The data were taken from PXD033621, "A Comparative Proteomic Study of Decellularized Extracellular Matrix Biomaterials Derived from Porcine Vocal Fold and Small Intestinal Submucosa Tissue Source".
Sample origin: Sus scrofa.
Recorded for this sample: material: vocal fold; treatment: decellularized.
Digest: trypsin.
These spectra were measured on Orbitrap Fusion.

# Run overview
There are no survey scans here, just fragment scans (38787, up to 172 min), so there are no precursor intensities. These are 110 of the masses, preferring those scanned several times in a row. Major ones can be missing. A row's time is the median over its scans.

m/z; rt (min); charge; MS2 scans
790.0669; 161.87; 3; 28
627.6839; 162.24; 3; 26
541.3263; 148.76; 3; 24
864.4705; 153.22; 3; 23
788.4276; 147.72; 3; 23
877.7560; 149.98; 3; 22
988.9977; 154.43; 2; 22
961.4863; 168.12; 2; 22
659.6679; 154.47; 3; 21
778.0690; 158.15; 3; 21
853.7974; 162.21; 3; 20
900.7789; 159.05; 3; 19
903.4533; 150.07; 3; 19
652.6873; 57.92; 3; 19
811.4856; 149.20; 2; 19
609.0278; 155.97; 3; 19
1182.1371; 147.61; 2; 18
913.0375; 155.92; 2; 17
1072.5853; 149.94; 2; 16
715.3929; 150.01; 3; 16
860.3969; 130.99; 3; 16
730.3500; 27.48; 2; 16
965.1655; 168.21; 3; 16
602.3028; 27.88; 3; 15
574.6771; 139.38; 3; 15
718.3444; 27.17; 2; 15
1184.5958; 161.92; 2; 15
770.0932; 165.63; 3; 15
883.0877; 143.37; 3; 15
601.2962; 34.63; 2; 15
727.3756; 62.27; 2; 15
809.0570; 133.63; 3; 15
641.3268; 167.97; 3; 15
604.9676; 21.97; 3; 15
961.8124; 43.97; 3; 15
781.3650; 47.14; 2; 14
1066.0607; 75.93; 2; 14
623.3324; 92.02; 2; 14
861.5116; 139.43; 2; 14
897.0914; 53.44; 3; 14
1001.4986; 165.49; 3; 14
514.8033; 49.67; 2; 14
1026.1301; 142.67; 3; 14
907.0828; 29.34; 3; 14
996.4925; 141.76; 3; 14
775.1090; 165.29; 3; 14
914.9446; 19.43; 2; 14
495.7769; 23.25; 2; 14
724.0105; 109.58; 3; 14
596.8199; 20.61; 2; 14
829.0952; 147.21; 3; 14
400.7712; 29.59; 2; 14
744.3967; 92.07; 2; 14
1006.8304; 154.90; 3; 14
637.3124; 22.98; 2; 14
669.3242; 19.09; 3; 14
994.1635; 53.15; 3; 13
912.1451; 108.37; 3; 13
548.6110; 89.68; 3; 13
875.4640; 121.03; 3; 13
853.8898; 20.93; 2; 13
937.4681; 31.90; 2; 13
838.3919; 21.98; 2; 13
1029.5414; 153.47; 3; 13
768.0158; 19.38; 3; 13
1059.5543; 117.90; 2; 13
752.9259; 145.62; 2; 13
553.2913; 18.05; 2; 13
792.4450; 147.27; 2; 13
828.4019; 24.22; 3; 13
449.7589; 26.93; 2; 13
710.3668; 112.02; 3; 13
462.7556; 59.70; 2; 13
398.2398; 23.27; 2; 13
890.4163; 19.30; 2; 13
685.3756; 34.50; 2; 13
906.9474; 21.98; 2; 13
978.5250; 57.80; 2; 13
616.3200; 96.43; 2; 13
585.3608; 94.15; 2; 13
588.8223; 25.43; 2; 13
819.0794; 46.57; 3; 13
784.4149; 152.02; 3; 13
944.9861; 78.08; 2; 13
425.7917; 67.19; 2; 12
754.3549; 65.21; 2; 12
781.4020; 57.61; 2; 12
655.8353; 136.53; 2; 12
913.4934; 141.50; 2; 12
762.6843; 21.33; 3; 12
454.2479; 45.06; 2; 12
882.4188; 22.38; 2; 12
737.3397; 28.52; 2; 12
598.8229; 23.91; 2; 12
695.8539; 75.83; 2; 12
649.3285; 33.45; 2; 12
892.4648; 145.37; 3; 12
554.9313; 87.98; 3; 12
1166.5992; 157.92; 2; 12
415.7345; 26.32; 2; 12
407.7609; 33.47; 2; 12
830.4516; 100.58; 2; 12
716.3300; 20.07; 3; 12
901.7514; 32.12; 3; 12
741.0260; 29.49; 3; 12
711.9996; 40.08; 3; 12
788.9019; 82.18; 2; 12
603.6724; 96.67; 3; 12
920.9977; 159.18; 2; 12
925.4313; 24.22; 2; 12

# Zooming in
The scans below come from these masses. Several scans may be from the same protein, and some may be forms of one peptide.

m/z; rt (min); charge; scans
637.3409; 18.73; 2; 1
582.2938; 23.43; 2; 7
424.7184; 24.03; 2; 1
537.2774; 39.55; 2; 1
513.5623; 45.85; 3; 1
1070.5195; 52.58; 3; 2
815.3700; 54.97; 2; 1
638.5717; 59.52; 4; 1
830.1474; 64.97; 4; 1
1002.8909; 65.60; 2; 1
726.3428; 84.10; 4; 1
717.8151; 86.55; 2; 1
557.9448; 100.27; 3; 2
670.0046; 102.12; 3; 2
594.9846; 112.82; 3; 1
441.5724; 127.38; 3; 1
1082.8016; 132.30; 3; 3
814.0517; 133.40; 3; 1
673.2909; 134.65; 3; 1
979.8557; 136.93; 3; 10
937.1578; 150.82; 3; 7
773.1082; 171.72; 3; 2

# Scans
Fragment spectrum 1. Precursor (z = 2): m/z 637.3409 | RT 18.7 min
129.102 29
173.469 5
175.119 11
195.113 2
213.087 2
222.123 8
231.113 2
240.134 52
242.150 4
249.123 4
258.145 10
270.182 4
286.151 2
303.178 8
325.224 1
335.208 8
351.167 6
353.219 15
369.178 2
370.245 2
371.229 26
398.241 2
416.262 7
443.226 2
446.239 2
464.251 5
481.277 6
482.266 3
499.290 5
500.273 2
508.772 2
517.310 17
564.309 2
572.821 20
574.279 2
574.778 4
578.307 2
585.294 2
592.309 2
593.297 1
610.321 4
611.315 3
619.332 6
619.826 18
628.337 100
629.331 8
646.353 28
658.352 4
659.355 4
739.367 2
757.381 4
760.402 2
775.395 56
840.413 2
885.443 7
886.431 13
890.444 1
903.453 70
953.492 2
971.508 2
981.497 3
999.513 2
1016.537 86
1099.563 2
Call: EKLQEETLQR
Est. probability: 99%
Source protein: Vimentin (VIM, P02543)
Fragment assignments:
175.119 → y1
240.134 → b2-H2O
242.150 → int. LQ
258.145 → b2
286.151 → y2-NH3
303.178 → y2
353.219 → b3-H2O
370.245 → int. KLQ
371.229 → b3
416.262 → y3
443.226 → y7-H2O++
481.277 → b4-H2O
482.266 → b4-NH3
499.290 → b4
508.772 → y8++
517.310 → y4
564.309 → y9-NH3++
572.821 → y9++
610.321 → b5-H2O
628.337 → b5
629.331 → y5-NH3
646.353 → y5
739.367 → b6-H2O
757.381 → b6
775.395 → y6
840.413 → b7-H2O
885.443 → y7-H2O
886.431 → y7-NH3
903.453 → y7
953.492 → b8-H2O
971.508 → b8
999.513 → y8-NH3
1016.537 → y8
1099.563 → b9

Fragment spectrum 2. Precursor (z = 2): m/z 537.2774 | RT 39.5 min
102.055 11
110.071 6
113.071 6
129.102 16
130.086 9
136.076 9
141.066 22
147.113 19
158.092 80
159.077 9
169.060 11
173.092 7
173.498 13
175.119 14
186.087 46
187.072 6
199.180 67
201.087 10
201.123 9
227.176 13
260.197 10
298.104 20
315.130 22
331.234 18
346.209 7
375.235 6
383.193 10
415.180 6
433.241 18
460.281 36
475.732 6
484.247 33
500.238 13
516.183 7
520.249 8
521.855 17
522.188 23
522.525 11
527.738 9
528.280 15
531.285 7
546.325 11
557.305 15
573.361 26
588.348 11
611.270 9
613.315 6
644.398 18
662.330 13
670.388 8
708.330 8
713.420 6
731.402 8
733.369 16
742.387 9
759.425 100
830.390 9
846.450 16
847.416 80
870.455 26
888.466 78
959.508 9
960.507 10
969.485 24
Call: NAEN(+0.98)AIEALK
Est. probability: 99%
Source protein: Sarcoplasmic/endoplasmic reticulum calcium ATPase 2 (ATP2A2, P11607) (or a close relative)
Fragment assignments:
102.055 → imm(E)
129.102 → y1-H2O
130.086 → y1-NH3
147.113 → y1
158.092 → a2
159.077 → int. N(+0.98)A-CO
169.060 → b2-NH3
173.092 → int. AE-CO
186.087 → b2
187.072 → int. N(+0.98)A
201.087 → int. AE
260.197 → y2
298.104 → b3-NH3
315.130 → b3
331.234 → y3
460.281 → y4
573.361 → y5
644.398 → y6
759.425 → y7
870.455 → y8-H2O
888.466 → y8
959.508 → y9
960.507 → y9 M+1

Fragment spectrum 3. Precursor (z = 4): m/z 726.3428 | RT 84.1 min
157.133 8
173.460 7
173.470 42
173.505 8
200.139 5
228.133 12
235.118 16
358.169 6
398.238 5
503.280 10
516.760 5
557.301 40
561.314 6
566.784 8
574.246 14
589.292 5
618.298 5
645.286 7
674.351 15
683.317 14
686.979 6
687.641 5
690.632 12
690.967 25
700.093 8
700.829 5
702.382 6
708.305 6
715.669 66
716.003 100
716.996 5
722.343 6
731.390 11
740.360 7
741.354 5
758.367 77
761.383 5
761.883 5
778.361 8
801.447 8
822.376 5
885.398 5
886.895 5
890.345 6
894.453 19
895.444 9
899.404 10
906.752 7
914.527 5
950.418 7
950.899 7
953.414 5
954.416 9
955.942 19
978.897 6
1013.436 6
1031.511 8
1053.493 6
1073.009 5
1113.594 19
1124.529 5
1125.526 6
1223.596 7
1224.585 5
Call: LATDKNDPHLC(+58.01)DFIETHYLDEQVK
Est. probability: 99%
Source protein: Ferritin (A0A8D0ZSF0)
Fragment assignments:
157.133 → a2
358.169 → int. DKN
503.280 → y4
566.784 → y9++
683.317 → y16+++
715.669 → y17+++
716.003 → y17+++ M+1
731.390 → y6
740.360 → b7-H2O
758.367 → b7
761.383 → y12++
761.883 → y12++ M+1
894.453 → y7
899.404 → y14++
906.752 → y22+++
955.942 → y15++
1031.511 → y8
1073.009 → y17++

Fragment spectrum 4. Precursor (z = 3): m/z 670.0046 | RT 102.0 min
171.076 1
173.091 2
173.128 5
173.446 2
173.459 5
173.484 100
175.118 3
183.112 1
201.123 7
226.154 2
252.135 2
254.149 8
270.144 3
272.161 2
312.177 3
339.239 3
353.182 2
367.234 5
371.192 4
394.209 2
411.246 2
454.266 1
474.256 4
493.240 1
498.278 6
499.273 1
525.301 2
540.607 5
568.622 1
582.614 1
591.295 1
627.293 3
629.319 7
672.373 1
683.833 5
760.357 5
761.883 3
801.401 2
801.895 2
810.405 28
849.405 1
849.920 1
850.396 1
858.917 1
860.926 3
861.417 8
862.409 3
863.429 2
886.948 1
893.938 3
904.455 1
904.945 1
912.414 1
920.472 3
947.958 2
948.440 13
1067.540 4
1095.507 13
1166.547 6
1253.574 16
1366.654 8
Call: LSSTPGVISAFSTMMSVHR
Est. probability: 99%
Source protein: ATP synthase peripheral stalk subunit OSCP, mitochondrial (ATP5PO, Q2EN81)
Fragment assignments:
173.128 → a2
175.118 → y1
183.112 → b2-H2O
201.123 → b2
254.149 → int. PGV
270.144 → b3-H2O
272.161 → int. ISA
312.177 → y2
367.234 → int. PGVI
371.192 → b4-H2O
411.246 → y3
454.266 → int. PGVIS
498.278 → y4
525.301 → int. PGVISA
627.293 → y11++
629.319 → y5
683.833 → y12++
760.357 → y6
761.883 → y14++
801.401 → y15-H2O++
801.895 → y15-NH3++
810.405 → y15++
860.926 → y16++
861.417 → y7
904.455 → y17++
947.958 → y18++
948.440 → y8
1095.507 → y9
1166.547 → y10
1253.574 → y11
1366.654 → y12

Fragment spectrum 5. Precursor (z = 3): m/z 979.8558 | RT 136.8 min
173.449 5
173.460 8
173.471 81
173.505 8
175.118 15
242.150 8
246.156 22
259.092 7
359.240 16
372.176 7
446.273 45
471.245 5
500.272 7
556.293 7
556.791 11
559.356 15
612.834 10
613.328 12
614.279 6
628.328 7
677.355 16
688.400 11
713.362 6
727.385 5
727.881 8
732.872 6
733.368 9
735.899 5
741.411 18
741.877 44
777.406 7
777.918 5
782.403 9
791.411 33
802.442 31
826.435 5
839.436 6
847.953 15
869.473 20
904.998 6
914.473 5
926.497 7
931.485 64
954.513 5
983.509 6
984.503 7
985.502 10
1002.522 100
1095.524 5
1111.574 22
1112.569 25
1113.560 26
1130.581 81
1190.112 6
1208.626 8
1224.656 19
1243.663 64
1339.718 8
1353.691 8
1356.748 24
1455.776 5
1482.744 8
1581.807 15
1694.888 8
Call: KLEEQLQGGQIEEVILQAENELSLAR
Est. probability: 99%
Source protein: NADH dehydrogenase [ubiquinone] 1 alpha subcomplex subunit 5 (A0A8D0XSP9)
Fragment assignments:
175.118 → y1
242.150 → int. QL
246.156 → y2
259.092 → int. EE
359.240 → y3
372.176 → int. LEE
446.273 → y4
471.245 → int. IEEV
500.272 → b4
556.293 → b10++
556.791 → y10-H2O++
559.356 → y5
612.834 → b11++
613.328 → y11-H2O++
628.328 → b5
677.355 → b12++
688.400 → y6
732.872 → b13-H2O++
733.368 → b13-NH3++
741.411 → b6
741.877 → b13++
782.403 → b14-H2O++
791.411 → b14++
802.442 → y7
839.436 → b15-NH3++
847.953 → b15++
869.473 → b7
904.998 → y16-H2O++
926.497 → b8
931.485 → y8
983.509 → b9
984.503 → y9-H2O
985.502 → y9-NH3
1002.522 → y9
1111.574 → b10
1112.569 → y10-H2O
1113.560 → y10-NH3
1130.581 → y10
1190.112 → b21++
1224.656 → b11
1243.663 → y11
1339.718 → y12-NH3
1353.691 → b12
1356.748 → y12
1482.744 → b13
1581.807 → b14
1694.888 → b15

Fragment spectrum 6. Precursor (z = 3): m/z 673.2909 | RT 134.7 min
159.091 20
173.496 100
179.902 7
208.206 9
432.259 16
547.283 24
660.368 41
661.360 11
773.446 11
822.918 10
Call: N(+0.98)GFDQC(+58.01)DYGWLLDASVR
Est. probability: 85%
Alternatives: something else (15%)
Source protein: Versican core protein (VCAN, F1REZ2)
Fragment assignments:
159.091 → imm(W)
432.259 → y4
547.283 → y5
660.368 → y6
773.446 → y7

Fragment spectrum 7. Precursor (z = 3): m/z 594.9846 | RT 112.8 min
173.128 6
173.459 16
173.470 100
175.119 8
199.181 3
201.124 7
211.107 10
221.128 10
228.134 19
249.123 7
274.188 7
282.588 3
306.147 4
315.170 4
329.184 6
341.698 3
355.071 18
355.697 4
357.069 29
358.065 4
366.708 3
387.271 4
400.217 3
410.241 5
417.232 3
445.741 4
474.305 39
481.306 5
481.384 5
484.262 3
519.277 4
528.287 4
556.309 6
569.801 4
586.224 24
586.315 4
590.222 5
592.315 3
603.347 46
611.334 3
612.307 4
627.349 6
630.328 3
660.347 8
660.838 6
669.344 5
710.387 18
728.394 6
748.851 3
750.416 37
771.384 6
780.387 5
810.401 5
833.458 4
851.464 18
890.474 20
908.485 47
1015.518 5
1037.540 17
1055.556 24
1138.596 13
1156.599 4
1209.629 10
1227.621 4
Call: VQSLQATFGTFESIVR
Est. probability: 99%
Source protein: Cytoskeleton-associated protein 4 (A0A480YZR2)
Fragment assignments:
173.128 → int. SL-CO
175.119 → y1
201.124 → int. SL
211.107 → b2-NH3
221.128 → int. TF-CO
228.134 → b2
249.123 → int. TF
274.188 → y2
306.147 → int. TFG
315.170 → b3
329.184 → int. QSL
366.708 → y6-H2O++
387.271 → y3
400.217 → int. SLQA
410.241 → b4-H2O
417.232 → y7-H2O++
445.741 → y8-H2O++
474.305 → y4
519.277 → y9-H2O++
528.287 → y9++
556.309 → b5
569.801 → y10-H2O++
586.315 → y5-NH3
603.347 → y5
627.349 → b6
669.344 → y12-H2O++
710.387 → b7-H2O
728.394 → b7
750.416 → y6
833.458 → y7-H2O
851.464 → y7
890.474 → y8-H2O
908.485 → y8
1015.518 → b10-H2O
1037.540 → y9-H2O
1055.556 → y9
1138.596 → y10-H2O
1156.599 → y10
1209.629 → y11-H2O

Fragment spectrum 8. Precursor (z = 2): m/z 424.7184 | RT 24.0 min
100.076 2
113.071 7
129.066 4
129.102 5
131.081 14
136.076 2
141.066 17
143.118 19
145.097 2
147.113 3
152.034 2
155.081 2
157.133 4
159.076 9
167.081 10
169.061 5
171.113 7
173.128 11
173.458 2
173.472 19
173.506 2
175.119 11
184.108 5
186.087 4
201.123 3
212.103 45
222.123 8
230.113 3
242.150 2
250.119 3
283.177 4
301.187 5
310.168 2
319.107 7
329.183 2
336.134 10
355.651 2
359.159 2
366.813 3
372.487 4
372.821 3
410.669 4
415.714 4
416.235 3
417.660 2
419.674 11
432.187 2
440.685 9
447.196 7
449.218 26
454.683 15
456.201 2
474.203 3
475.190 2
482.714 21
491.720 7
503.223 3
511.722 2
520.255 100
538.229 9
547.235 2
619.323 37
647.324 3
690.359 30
Call: GTAVAIC(+58.01)R
Est. probability: 99%
Source protein: Sarcoplasmic/endoplasmic reticulum calcium ATPase 2 (ATP2A2, P11607) (or a close relative)
Fragment assignments:
131.081 → a2
141.066 → b2-H2O
143.118 → int. AV-CO
159.076 → b2
171.113 → int. AV
175.119 → y1
212.103 → b3-H2O
230.113 → b3
242.150 → int. AVA
301.187 → a4
310.168 → y5++
319.107 → y2-NH3
329.183 → b4
336.134 → y2
415.714 → parent-H2O++
432.187 → y3-NH3
449.218 → y3
503.223 → y4-NH3
520.255 → y4
619.323 → y5
690.359 → y6

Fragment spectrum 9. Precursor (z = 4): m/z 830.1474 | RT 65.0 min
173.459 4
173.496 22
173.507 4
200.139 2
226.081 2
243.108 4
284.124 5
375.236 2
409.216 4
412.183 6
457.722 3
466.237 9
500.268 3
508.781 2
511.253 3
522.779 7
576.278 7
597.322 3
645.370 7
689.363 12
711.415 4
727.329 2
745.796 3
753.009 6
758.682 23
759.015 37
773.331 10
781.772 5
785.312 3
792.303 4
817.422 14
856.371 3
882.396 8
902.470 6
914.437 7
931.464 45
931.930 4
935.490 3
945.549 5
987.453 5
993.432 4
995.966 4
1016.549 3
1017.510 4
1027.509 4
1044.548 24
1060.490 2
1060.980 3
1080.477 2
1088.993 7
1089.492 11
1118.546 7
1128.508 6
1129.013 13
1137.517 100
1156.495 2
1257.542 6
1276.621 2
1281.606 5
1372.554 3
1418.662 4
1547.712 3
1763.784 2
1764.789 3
Call: KGNEFLQNIPGEQVSEEHYTDEQGNVVTR
Est. probability: 99%
Source protein: Ankyrin-1 (A0A8D1Q199)
Fragment assignments:
243.108 → int. QN
284.124 → int. PGE
375.236 → y3
409.216 → b7++
412.183 → b4-NH3
457.722 → b8-NH3++
466.237 → b8++
511.253 → int. PGEQV
522.779 → b9++
576.278 → b5
645.370 → y6
689.363 → b6
758.682 → y20+++
759.015 → y20+++ M+1
817.422 → b7
882.396 → y15++
902.470 → y8
914.437 → b8-NH3
931.464 → b8
931.930 → y16++
987.453 → y17-NH3++
995.966 → y17++
1016.549 → a9
1044.548 → b9
1060.490 → y18++
1080.477 → y19-NH3++
1088.993 → y19++
1089.492 → y19++ M+1
1118.546 → y10
1128.508 → y20-H2O++
1129.013 → y20-NH3++
1137.517 → y20++
1281.606 → y11
1418.662 → y12
1547.712 → y13
1763.784 → y15
1764.789 → y15 M+1

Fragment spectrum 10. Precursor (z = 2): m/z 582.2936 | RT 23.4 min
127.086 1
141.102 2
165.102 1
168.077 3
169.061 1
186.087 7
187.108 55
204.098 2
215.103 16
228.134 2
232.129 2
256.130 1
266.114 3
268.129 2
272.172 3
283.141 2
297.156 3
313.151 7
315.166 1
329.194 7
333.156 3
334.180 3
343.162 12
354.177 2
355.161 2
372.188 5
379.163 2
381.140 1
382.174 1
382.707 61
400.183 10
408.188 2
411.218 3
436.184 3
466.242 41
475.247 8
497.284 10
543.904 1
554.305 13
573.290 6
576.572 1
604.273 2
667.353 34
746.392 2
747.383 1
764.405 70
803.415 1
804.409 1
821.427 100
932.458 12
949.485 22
Call: unassigned

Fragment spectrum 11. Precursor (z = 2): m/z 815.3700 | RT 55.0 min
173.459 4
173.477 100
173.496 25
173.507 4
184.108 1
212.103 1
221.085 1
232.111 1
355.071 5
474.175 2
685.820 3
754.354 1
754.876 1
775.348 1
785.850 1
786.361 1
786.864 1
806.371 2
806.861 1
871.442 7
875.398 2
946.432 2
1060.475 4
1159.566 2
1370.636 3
Call: QMPNVNASWDGEGPK
Est. probability: 90%
Source protein: Dihydrolipoamide acetyltransferase component of pyruvate dehydrogenase complex (A0A8D1H897)
Fragment assignments:
232.111 → a2
685.820 → y13++
806.371 → parent-H2O++
806.861 → parent-NH3++
875.398 → y8
946.432 → y9
1060.475 → y10
1370.636 → y13

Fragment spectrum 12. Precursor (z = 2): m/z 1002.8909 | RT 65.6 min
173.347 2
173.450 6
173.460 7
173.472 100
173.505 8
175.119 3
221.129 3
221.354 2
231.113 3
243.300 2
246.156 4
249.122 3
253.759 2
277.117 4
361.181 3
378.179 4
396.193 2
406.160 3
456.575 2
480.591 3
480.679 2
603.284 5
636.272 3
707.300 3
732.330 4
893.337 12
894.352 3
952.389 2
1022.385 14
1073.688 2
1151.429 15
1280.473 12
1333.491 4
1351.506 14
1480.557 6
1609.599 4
Call: FTFEEAEEEC(+58.01)ENQDAR
Est. probability: 99%
Source protein: Versican core protein (VCAN, F1REZ2)
Fragment assignments:
175.119 → y1
221.129 → a2
231.113 → b2-H2O
246.156 → y2
249.122 → b2
277.117 → int. FE
361.181 → y3
378.179 → b3-H2O
396.193 → b3
406.160 → int. FEE
603.284 → y5
636.272 → b5-H2O
707.300 → b6-H2O
732.330 → y6
893.337 → y7
1022.385 → y8
1151.429 → y9
1280.473 → y10
1333.491 → y11-H2O
1351.506 → y11
1480.557 → y12
1609.599 → y13

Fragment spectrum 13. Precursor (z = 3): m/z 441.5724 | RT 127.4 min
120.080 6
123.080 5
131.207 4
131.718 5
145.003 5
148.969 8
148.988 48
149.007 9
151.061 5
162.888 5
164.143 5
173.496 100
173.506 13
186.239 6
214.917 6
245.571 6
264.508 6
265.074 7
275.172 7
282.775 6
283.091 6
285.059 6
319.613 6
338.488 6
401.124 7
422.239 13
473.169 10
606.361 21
Call: C(+58.01)IESLIAIFQK
Est. probability: 90%
Source protein: Protein S100-A11 (S100A11, P31950)
Fragment assignments:
120.080 → imm(F)
275.172 → y2
422.239 → y3
473.169 → b4-H2O
606.361 → y5

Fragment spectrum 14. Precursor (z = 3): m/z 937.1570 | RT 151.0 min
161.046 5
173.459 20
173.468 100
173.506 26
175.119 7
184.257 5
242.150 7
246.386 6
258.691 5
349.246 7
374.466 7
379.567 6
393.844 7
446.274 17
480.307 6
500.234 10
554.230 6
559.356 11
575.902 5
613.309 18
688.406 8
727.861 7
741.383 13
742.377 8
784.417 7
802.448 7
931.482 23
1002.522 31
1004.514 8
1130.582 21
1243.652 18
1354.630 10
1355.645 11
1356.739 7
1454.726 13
Compared with scan 5, this peptide measures about 128.10 Da lighter. The peaks in common include scan 5's y5, y6, y7, y8, y9, y10, y11 and y12. Shifted by that mass: that scan's b5 to 500.234 (b4 here), b6 to 613.309 (b5 here), b7 to 741.383 (b6 here), b13 to 1354.630 (b12 here).
Call: LEEQLQGGQIEEVILQAENELSLAR
Est. probability: 99%
Source protein: NADH dehydrogenase [ubiquinone] 1 alpha subcomplex subunit 5 (A0A8D0XSP9)
Fragment assignments:
175.119 → y1
242.150 → int. QL
446.274 → y4
500.234 → b4
559.356 → y5
613.309 → b5
688.406 → y6
741.383 → b6
784.417 → y7-H2O
802.448 → y7
931.482 → y8
1002.522 → y9
1130.582 → y10
1243.652 → y11
1354.630 → b12
1355.645 → b12 M+1
1356.739 → y12

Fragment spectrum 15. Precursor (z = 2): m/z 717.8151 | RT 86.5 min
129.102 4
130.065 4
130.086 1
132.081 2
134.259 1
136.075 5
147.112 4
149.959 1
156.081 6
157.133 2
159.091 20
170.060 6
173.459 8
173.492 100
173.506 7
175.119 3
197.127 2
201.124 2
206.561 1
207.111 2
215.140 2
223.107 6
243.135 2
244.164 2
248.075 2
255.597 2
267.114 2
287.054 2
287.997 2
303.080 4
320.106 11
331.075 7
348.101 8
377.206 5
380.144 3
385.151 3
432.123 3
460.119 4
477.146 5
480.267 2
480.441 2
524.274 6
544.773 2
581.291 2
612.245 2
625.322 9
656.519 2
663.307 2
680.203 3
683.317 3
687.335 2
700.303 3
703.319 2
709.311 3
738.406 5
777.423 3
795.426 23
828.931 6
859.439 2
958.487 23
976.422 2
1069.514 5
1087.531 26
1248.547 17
Call: WC(+58.01)EYGLTFTEK
Est. probability: 99%
Source protein: Non-selective voltage-gated ion channel VDAC2 (VDAC2, Q9MZ15)
Fragment assignments:
129.102 → y1-H2O
130.086 → y1-NH3
136.075 → imm(Y)
147.112 → y1
159.091 → imm(W)
197.127 → int. LT-H2O
215.140 → int. LT
320.106 → a2
348.101 → b2
377.206 → y3
477.146 → b3
524.274 → y4
625.322 → y5
709.311 → parent-NH3++
738.406 → y6
777.423 → y7-H2O
795.426 → y7
958.487 → y8
1069.514 → y9-H2O
1087.531 → y9
1248.547 → y10

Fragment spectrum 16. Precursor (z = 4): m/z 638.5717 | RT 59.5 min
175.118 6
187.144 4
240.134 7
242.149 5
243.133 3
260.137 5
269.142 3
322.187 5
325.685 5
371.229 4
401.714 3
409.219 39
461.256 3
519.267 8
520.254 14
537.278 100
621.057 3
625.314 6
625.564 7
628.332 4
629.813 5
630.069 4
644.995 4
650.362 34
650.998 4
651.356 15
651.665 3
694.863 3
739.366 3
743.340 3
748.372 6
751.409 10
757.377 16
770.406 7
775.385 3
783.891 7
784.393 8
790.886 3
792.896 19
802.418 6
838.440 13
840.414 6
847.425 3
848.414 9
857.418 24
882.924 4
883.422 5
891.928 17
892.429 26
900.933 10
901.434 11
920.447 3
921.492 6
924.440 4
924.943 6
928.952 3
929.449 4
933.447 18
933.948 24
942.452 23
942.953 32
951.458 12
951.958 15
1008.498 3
Against scan 1, the neutral mass is about 1277.59 Da heavier. The peaks in common include scan 1's b3, b5, b6 and y1.
Call: EKLQEETLQREEAESTLQSFR
Est. probability: 99%
Source protein: Vimentin (VIM, P02543)
Fragment assignments:
175.118 → y1
240.134 → b2-H2O
242.149 → int. LQ
260.137 → y4-H2O++
269.142 → y4++
322.187 → y2
325.685 → y5++
371.229 → b3
409.219 → y3
519.267 → y4-H2O
520.254 → y4-NH3
537.278 → y4
628.332 → b5
650.362 → y5
739.366 → b6-H2O
748.372 → b12-H2O++
751.409 → y6
757.377 → b6
783.891 → b13-H2O++
784.393 → b13-H2O++ M+1
790.886 → y13++
792.896 → b13++
838.440 → y7
840.414 → b7-H2O
847.425 → y14++
848.414 → b14-H2O++
857.418 → b14++
891.928 → b15-H2O++
892.429 → b15-H2O++ M+1
900.933 → b15++
901.434 → b15++ M+1
942.452 → b16-H2O++
942.953 → b16-NH3++
951.458 → b16++
951.958 → b16++ M+1

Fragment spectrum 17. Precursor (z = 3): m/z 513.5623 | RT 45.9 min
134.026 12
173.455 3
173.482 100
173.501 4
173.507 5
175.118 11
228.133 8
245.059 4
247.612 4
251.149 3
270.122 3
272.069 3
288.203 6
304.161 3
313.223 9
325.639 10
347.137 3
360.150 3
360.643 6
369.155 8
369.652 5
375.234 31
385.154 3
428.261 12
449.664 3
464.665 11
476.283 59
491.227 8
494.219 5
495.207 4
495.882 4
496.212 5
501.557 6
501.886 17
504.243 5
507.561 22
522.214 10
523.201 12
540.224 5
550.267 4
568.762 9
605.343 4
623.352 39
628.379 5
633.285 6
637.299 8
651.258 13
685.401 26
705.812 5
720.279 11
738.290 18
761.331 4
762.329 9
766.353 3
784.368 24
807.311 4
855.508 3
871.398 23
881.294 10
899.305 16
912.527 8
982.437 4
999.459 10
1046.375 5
Call: QC(+58.01)IHQSC(+58.01)FTSLR
Est. probability: 99%
Source protein: Microfibril associated protein 5 (MFAP5, A0A8D0WIR8)
Fragment assignments:
175.118 → y1
251.149 → int. IH
272.069 → b2-H2O
288.203 → y2
325.639 → b5-H2O++
369.155 → b6-H2O++
369.652 → b6-NH3++
375.234 → y3
385.154 → b3-H2O
449.664 → b7-H2O++
476.283 → y4
491.227 → y8-H2O++
507.561 → parent-H2O+++
522.214 → b4-H2O
523.201 → b4-NH3
540.224 → b4
568.762 → y9++
605.343 → y5-H2O
623.352 → y5
651.258 → b5-NH3
705.812 → y11++
738.290 → b6-NH3
766.353 → y6-H2O
784.368 → y6
871.398 → y7
899.305 → b7-NH3
982.437 → y8-NH3
999.459 → y8
1046.375 → b8-NH3

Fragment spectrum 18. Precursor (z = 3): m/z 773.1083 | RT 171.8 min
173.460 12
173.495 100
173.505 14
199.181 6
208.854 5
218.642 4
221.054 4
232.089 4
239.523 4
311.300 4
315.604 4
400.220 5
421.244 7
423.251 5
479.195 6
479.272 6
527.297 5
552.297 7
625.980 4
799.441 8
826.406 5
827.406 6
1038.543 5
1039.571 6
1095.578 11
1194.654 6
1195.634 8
Call: IIPAIATTTAAVVGLVC(+58.01)LELYK
Est. probability: 60%
Alternatives: something else (40%)
Source protein: Ubiquitin-like modifier-activating enzyme 1 (UBA1, A0A5K1U589), if the peptide is right
Fragment assignments:
199.181 → a2
552.297 → y4
826.406 → y6
1038.543 → y8
1095.578 → y9
1194.654 → y10

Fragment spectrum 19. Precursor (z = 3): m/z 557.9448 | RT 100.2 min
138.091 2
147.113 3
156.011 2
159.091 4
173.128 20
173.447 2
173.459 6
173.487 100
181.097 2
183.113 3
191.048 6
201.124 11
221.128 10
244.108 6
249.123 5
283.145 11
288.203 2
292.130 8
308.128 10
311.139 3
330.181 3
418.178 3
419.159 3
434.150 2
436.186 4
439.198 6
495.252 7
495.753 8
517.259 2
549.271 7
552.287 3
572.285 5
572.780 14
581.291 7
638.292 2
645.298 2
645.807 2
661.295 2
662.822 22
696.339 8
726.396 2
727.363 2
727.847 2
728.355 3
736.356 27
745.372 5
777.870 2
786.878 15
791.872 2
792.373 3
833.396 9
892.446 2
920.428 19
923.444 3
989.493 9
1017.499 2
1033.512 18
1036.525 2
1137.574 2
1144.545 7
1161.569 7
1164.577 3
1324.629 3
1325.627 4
Call: VTFYQLSHFLQC(+58.01)K
Est. probability: 99%
Source protein: Sarcoplasmic/endoplasmic reticulum calcium ATPase 2 (ATP2A2, P11607)
Fragment assignments:
147.113 → y1
173.128 → a2
183.113 → b2-H2O
201.124 → b2
221.128 → int. TF-CO
249.123 → int. TF
283.145 → int. FY-CO
292.130 → int. YQ
308.128 → y2
311.139 → int. FY
330.181 → b3-H2O
418.178 → y3-H2O
419.159 → y3-NH3
436.186 → y3
439.198 → int. FYQ
517.259 → y8++
549.271 → y4
572.285 → y9-H2O++
572.780 → y9-NH3++
581.291 → y9++
662.822 → y10++
696.339 → y5
727.847 → y11-NH3++
728.355 → y11-NH3++ M+1
736.356 → y11++
777.870 → y12-H2O++
786.878 → y12++
833.396 → y6
920.428 → y7
1033.512 → y8
1144.545 → y9-NH3
1161.569 → y9
1324.629 → y10
1325.627 → y10 M+1

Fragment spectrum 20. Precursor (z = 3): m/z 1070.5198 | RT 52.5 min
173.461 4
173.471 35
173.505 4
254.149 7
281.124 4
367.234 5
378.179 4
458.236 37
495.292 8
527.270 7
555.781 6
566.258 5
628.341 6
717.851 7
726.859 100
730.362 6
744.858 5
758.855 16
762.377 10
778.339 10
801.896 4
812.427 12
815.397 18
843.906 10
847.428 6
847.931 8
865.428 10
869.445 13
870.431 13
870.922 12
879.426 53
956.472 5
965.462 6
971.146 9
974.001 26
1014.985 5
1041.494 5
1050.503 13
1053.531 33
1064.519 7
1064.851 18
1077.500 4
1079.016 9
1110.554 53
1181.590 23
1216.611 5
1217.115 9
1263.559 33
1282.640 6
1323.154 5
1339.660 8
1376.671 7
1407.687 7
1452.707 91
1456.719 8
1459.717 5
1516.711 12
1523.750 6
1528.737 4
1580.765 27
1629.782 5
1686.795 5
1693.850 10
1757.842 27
Call: no peptide assigned

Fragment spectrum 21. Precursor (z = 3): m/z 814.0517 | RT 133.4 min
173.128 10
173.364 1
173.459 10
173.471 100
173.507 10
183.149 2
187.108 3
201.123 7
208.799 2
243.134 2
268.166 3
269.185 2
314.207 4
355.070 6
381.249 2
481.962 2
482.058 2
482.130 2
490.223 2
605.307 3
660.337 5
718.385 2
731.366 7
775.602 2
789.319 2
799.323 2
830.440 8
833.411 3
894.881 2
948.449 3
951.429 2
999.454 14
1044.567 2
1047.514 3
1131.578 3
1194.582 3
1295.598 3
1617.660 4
Call: SLLEPLGLC(+58.01)C(+58.01)TFVDDISAYHK
Est. probability: 99%
Source protein: Protein-arginine deiminase (A0A8D1EJ03)
Fragment assignments:
173.128 → a2
201.123 → b2
268.166 → int. PLG
314.207 → b3
381.249 → int. PLGL
605.307 → y5
718.385 → y6
833.411 → y7
948.449 → y8
999.454 → y17++
1047.514 → y9
1194.582 → y10
1617.660 → y13
Probably co-isolated: TASEM(+15.99)VLADDNFSTIVAAVEEGR (3+), giving y4 490.223, y6 660.337, y7 731.366, y8 830.440, y10 1044.567

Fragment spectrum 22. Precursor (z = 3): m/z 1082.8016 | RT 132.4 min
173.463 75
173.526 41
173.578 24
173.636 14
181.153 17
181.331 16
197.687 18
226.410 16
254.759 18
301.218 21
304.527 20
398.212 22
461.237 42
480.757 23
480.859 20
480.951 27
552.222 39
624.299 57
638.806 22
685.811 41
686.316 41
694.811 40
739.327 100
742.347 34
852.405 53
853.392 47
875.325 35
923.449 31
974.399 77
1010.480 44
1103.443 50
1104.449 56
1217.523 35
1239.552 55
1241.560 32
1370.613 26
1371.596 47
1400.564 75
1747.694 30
Call: C(+58.01)HQYDGLVELATIC(+58.01)ALC(+58.01)NDSALDYNEAK
Est. probability: 90%
Source protein: Sarcoplasmic/endoplasmic reticulum calcium ATPase 2 (ATP2A2, P11607)
Fragment assignments:
461.237 → y4
552.222 → b9++
624.299 → y5
685.811 → b12-H2O++
686.316 → b12-H2O++ M+1
694.811 → b12++
739.327 → y6
742.347 → b13-H2O++
852.405 → y7
875.325 → b7
923.449 → y8
974.399 → b8
1010.480 → y9
1103.443 → b9
1104.449 → b9 M+1
1239.552 → y11
1370.613 → b12-H2O
1371.596 → b12-NH3
1400.564 → y12

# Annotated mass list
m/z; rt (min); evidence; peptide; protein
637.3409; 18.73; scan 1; EKLQEETLQR; VIM
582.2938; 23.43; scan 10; unlabelled; -
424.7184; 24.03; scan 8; GTAVAIC(+58.01)R; ATP2A2 (or a close relative)
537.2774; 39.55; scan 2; NAEN(+0.98)AIEALK; ATP2A2 (or a close relative)
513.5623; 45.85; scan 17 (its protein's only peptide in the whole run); QC(+58.01)IHQSC(+58.01)FTSLR; MFAP5 (rests on one peptide)
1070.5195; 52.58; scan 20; unlabelled; -
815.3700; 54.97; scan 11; QMPNVNASWDGEGPK; Dihydrolipoamide acetyltransferase component of pyruvate dehydrogenase complex (A0A8D1H897)
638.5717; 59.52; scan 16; EKLQEETLQREEAESTLQSFR; VIM
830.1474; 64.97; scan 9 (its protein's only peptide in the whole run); KGNEFLQNIPGEQVSEEHYTDEQGNVVTR; Ankyrin-1 (A0A8D1Q199) (rests on one peptide)
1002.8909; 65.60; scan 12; FTFEEAEEEC(+58.01)ENQDAR; VCAN
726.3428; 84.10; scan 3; LATDKNDPHLC(+58.01)DFIETHYLDEQVK; Ferritin (A0A8D0ZSF0)
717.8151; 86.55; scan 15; WC(+58.01)EYGLTFTEK; VDAC2
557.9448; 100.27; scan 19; VTFYQLSHFLQC(+58.01)K; ATP2A2
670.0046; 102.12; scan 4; LSSTPGVISAFSTMMSVHR; ATP5PO
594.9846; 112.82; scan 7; VQSLQATFGTFESIVR; Cytoskeleton-associated protein 4 (A0A480YZR2)
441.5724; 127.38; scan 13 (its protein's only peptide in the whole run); C(+58.01)IESLIAIFQK; S100A11 (rests on one peptide)
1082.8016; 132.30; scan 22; C(+58.01)HQYDGLVELATIC(+58.01)ALC(+58.01)NDSALDYNEAK; ATP2A2
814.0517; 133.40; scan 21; SLLEPLGLC(+58.01)C(+58.01)TFVDDISAYHK; Protein-arginine deiminase (A0A8D1EJ03)
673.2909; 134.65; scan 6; N(+0.98)GFDQC(+58.01)DYGWLLDASVR; VCAN
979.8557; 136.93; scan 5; KLEEQLQGGQIEEVILQAENELSLAR; NADH dehydrogenase [ubiquinone] 1 alpha subcomplex subunit 5 (A0A8D0XSP9)
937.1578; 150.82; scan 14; LEEQLQGGQIEEVILQAENELSLAR; NADH dehydrogenase [ubiquinone] 1 alpha subcomplex subunit 5 (A0A8D0XSP9)
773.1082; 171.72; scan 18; IIPAIATTTAAVVGLVC(+58.01)LELYK (uncertain); UBA1, if the peptide is right

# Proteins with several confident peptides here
- Scans 1 and 16: 2 peptides of Vimentin (VIM, P02543). These scans cover residues 187-207 of its 466 residues.
- Scans 2, 8, 19 and 22: 4 peptides of Sarcoplasmic/endoplasmic reticulum calcium ATPase 2 (ATP2A2, P11607). These scans cover residues 111-120, 404-431, 629-636 and 864-876 of its 1042 residues. 2 of the peptides could also come from a close relative.
- Scans 5 and 14: 2 peptides of NADH dehydrogenase [ubiquinone] 1 alpha subcomplex subunit 5 (A0A8D0XSP9). These scans cover residues 70-95 of its 119 residues.
- Scans 6 and 12: 2 peptides of Versican core protein (VCAN, F1REZ2). These scans cover residues 336-351 and 364-380 of its 3456 residues.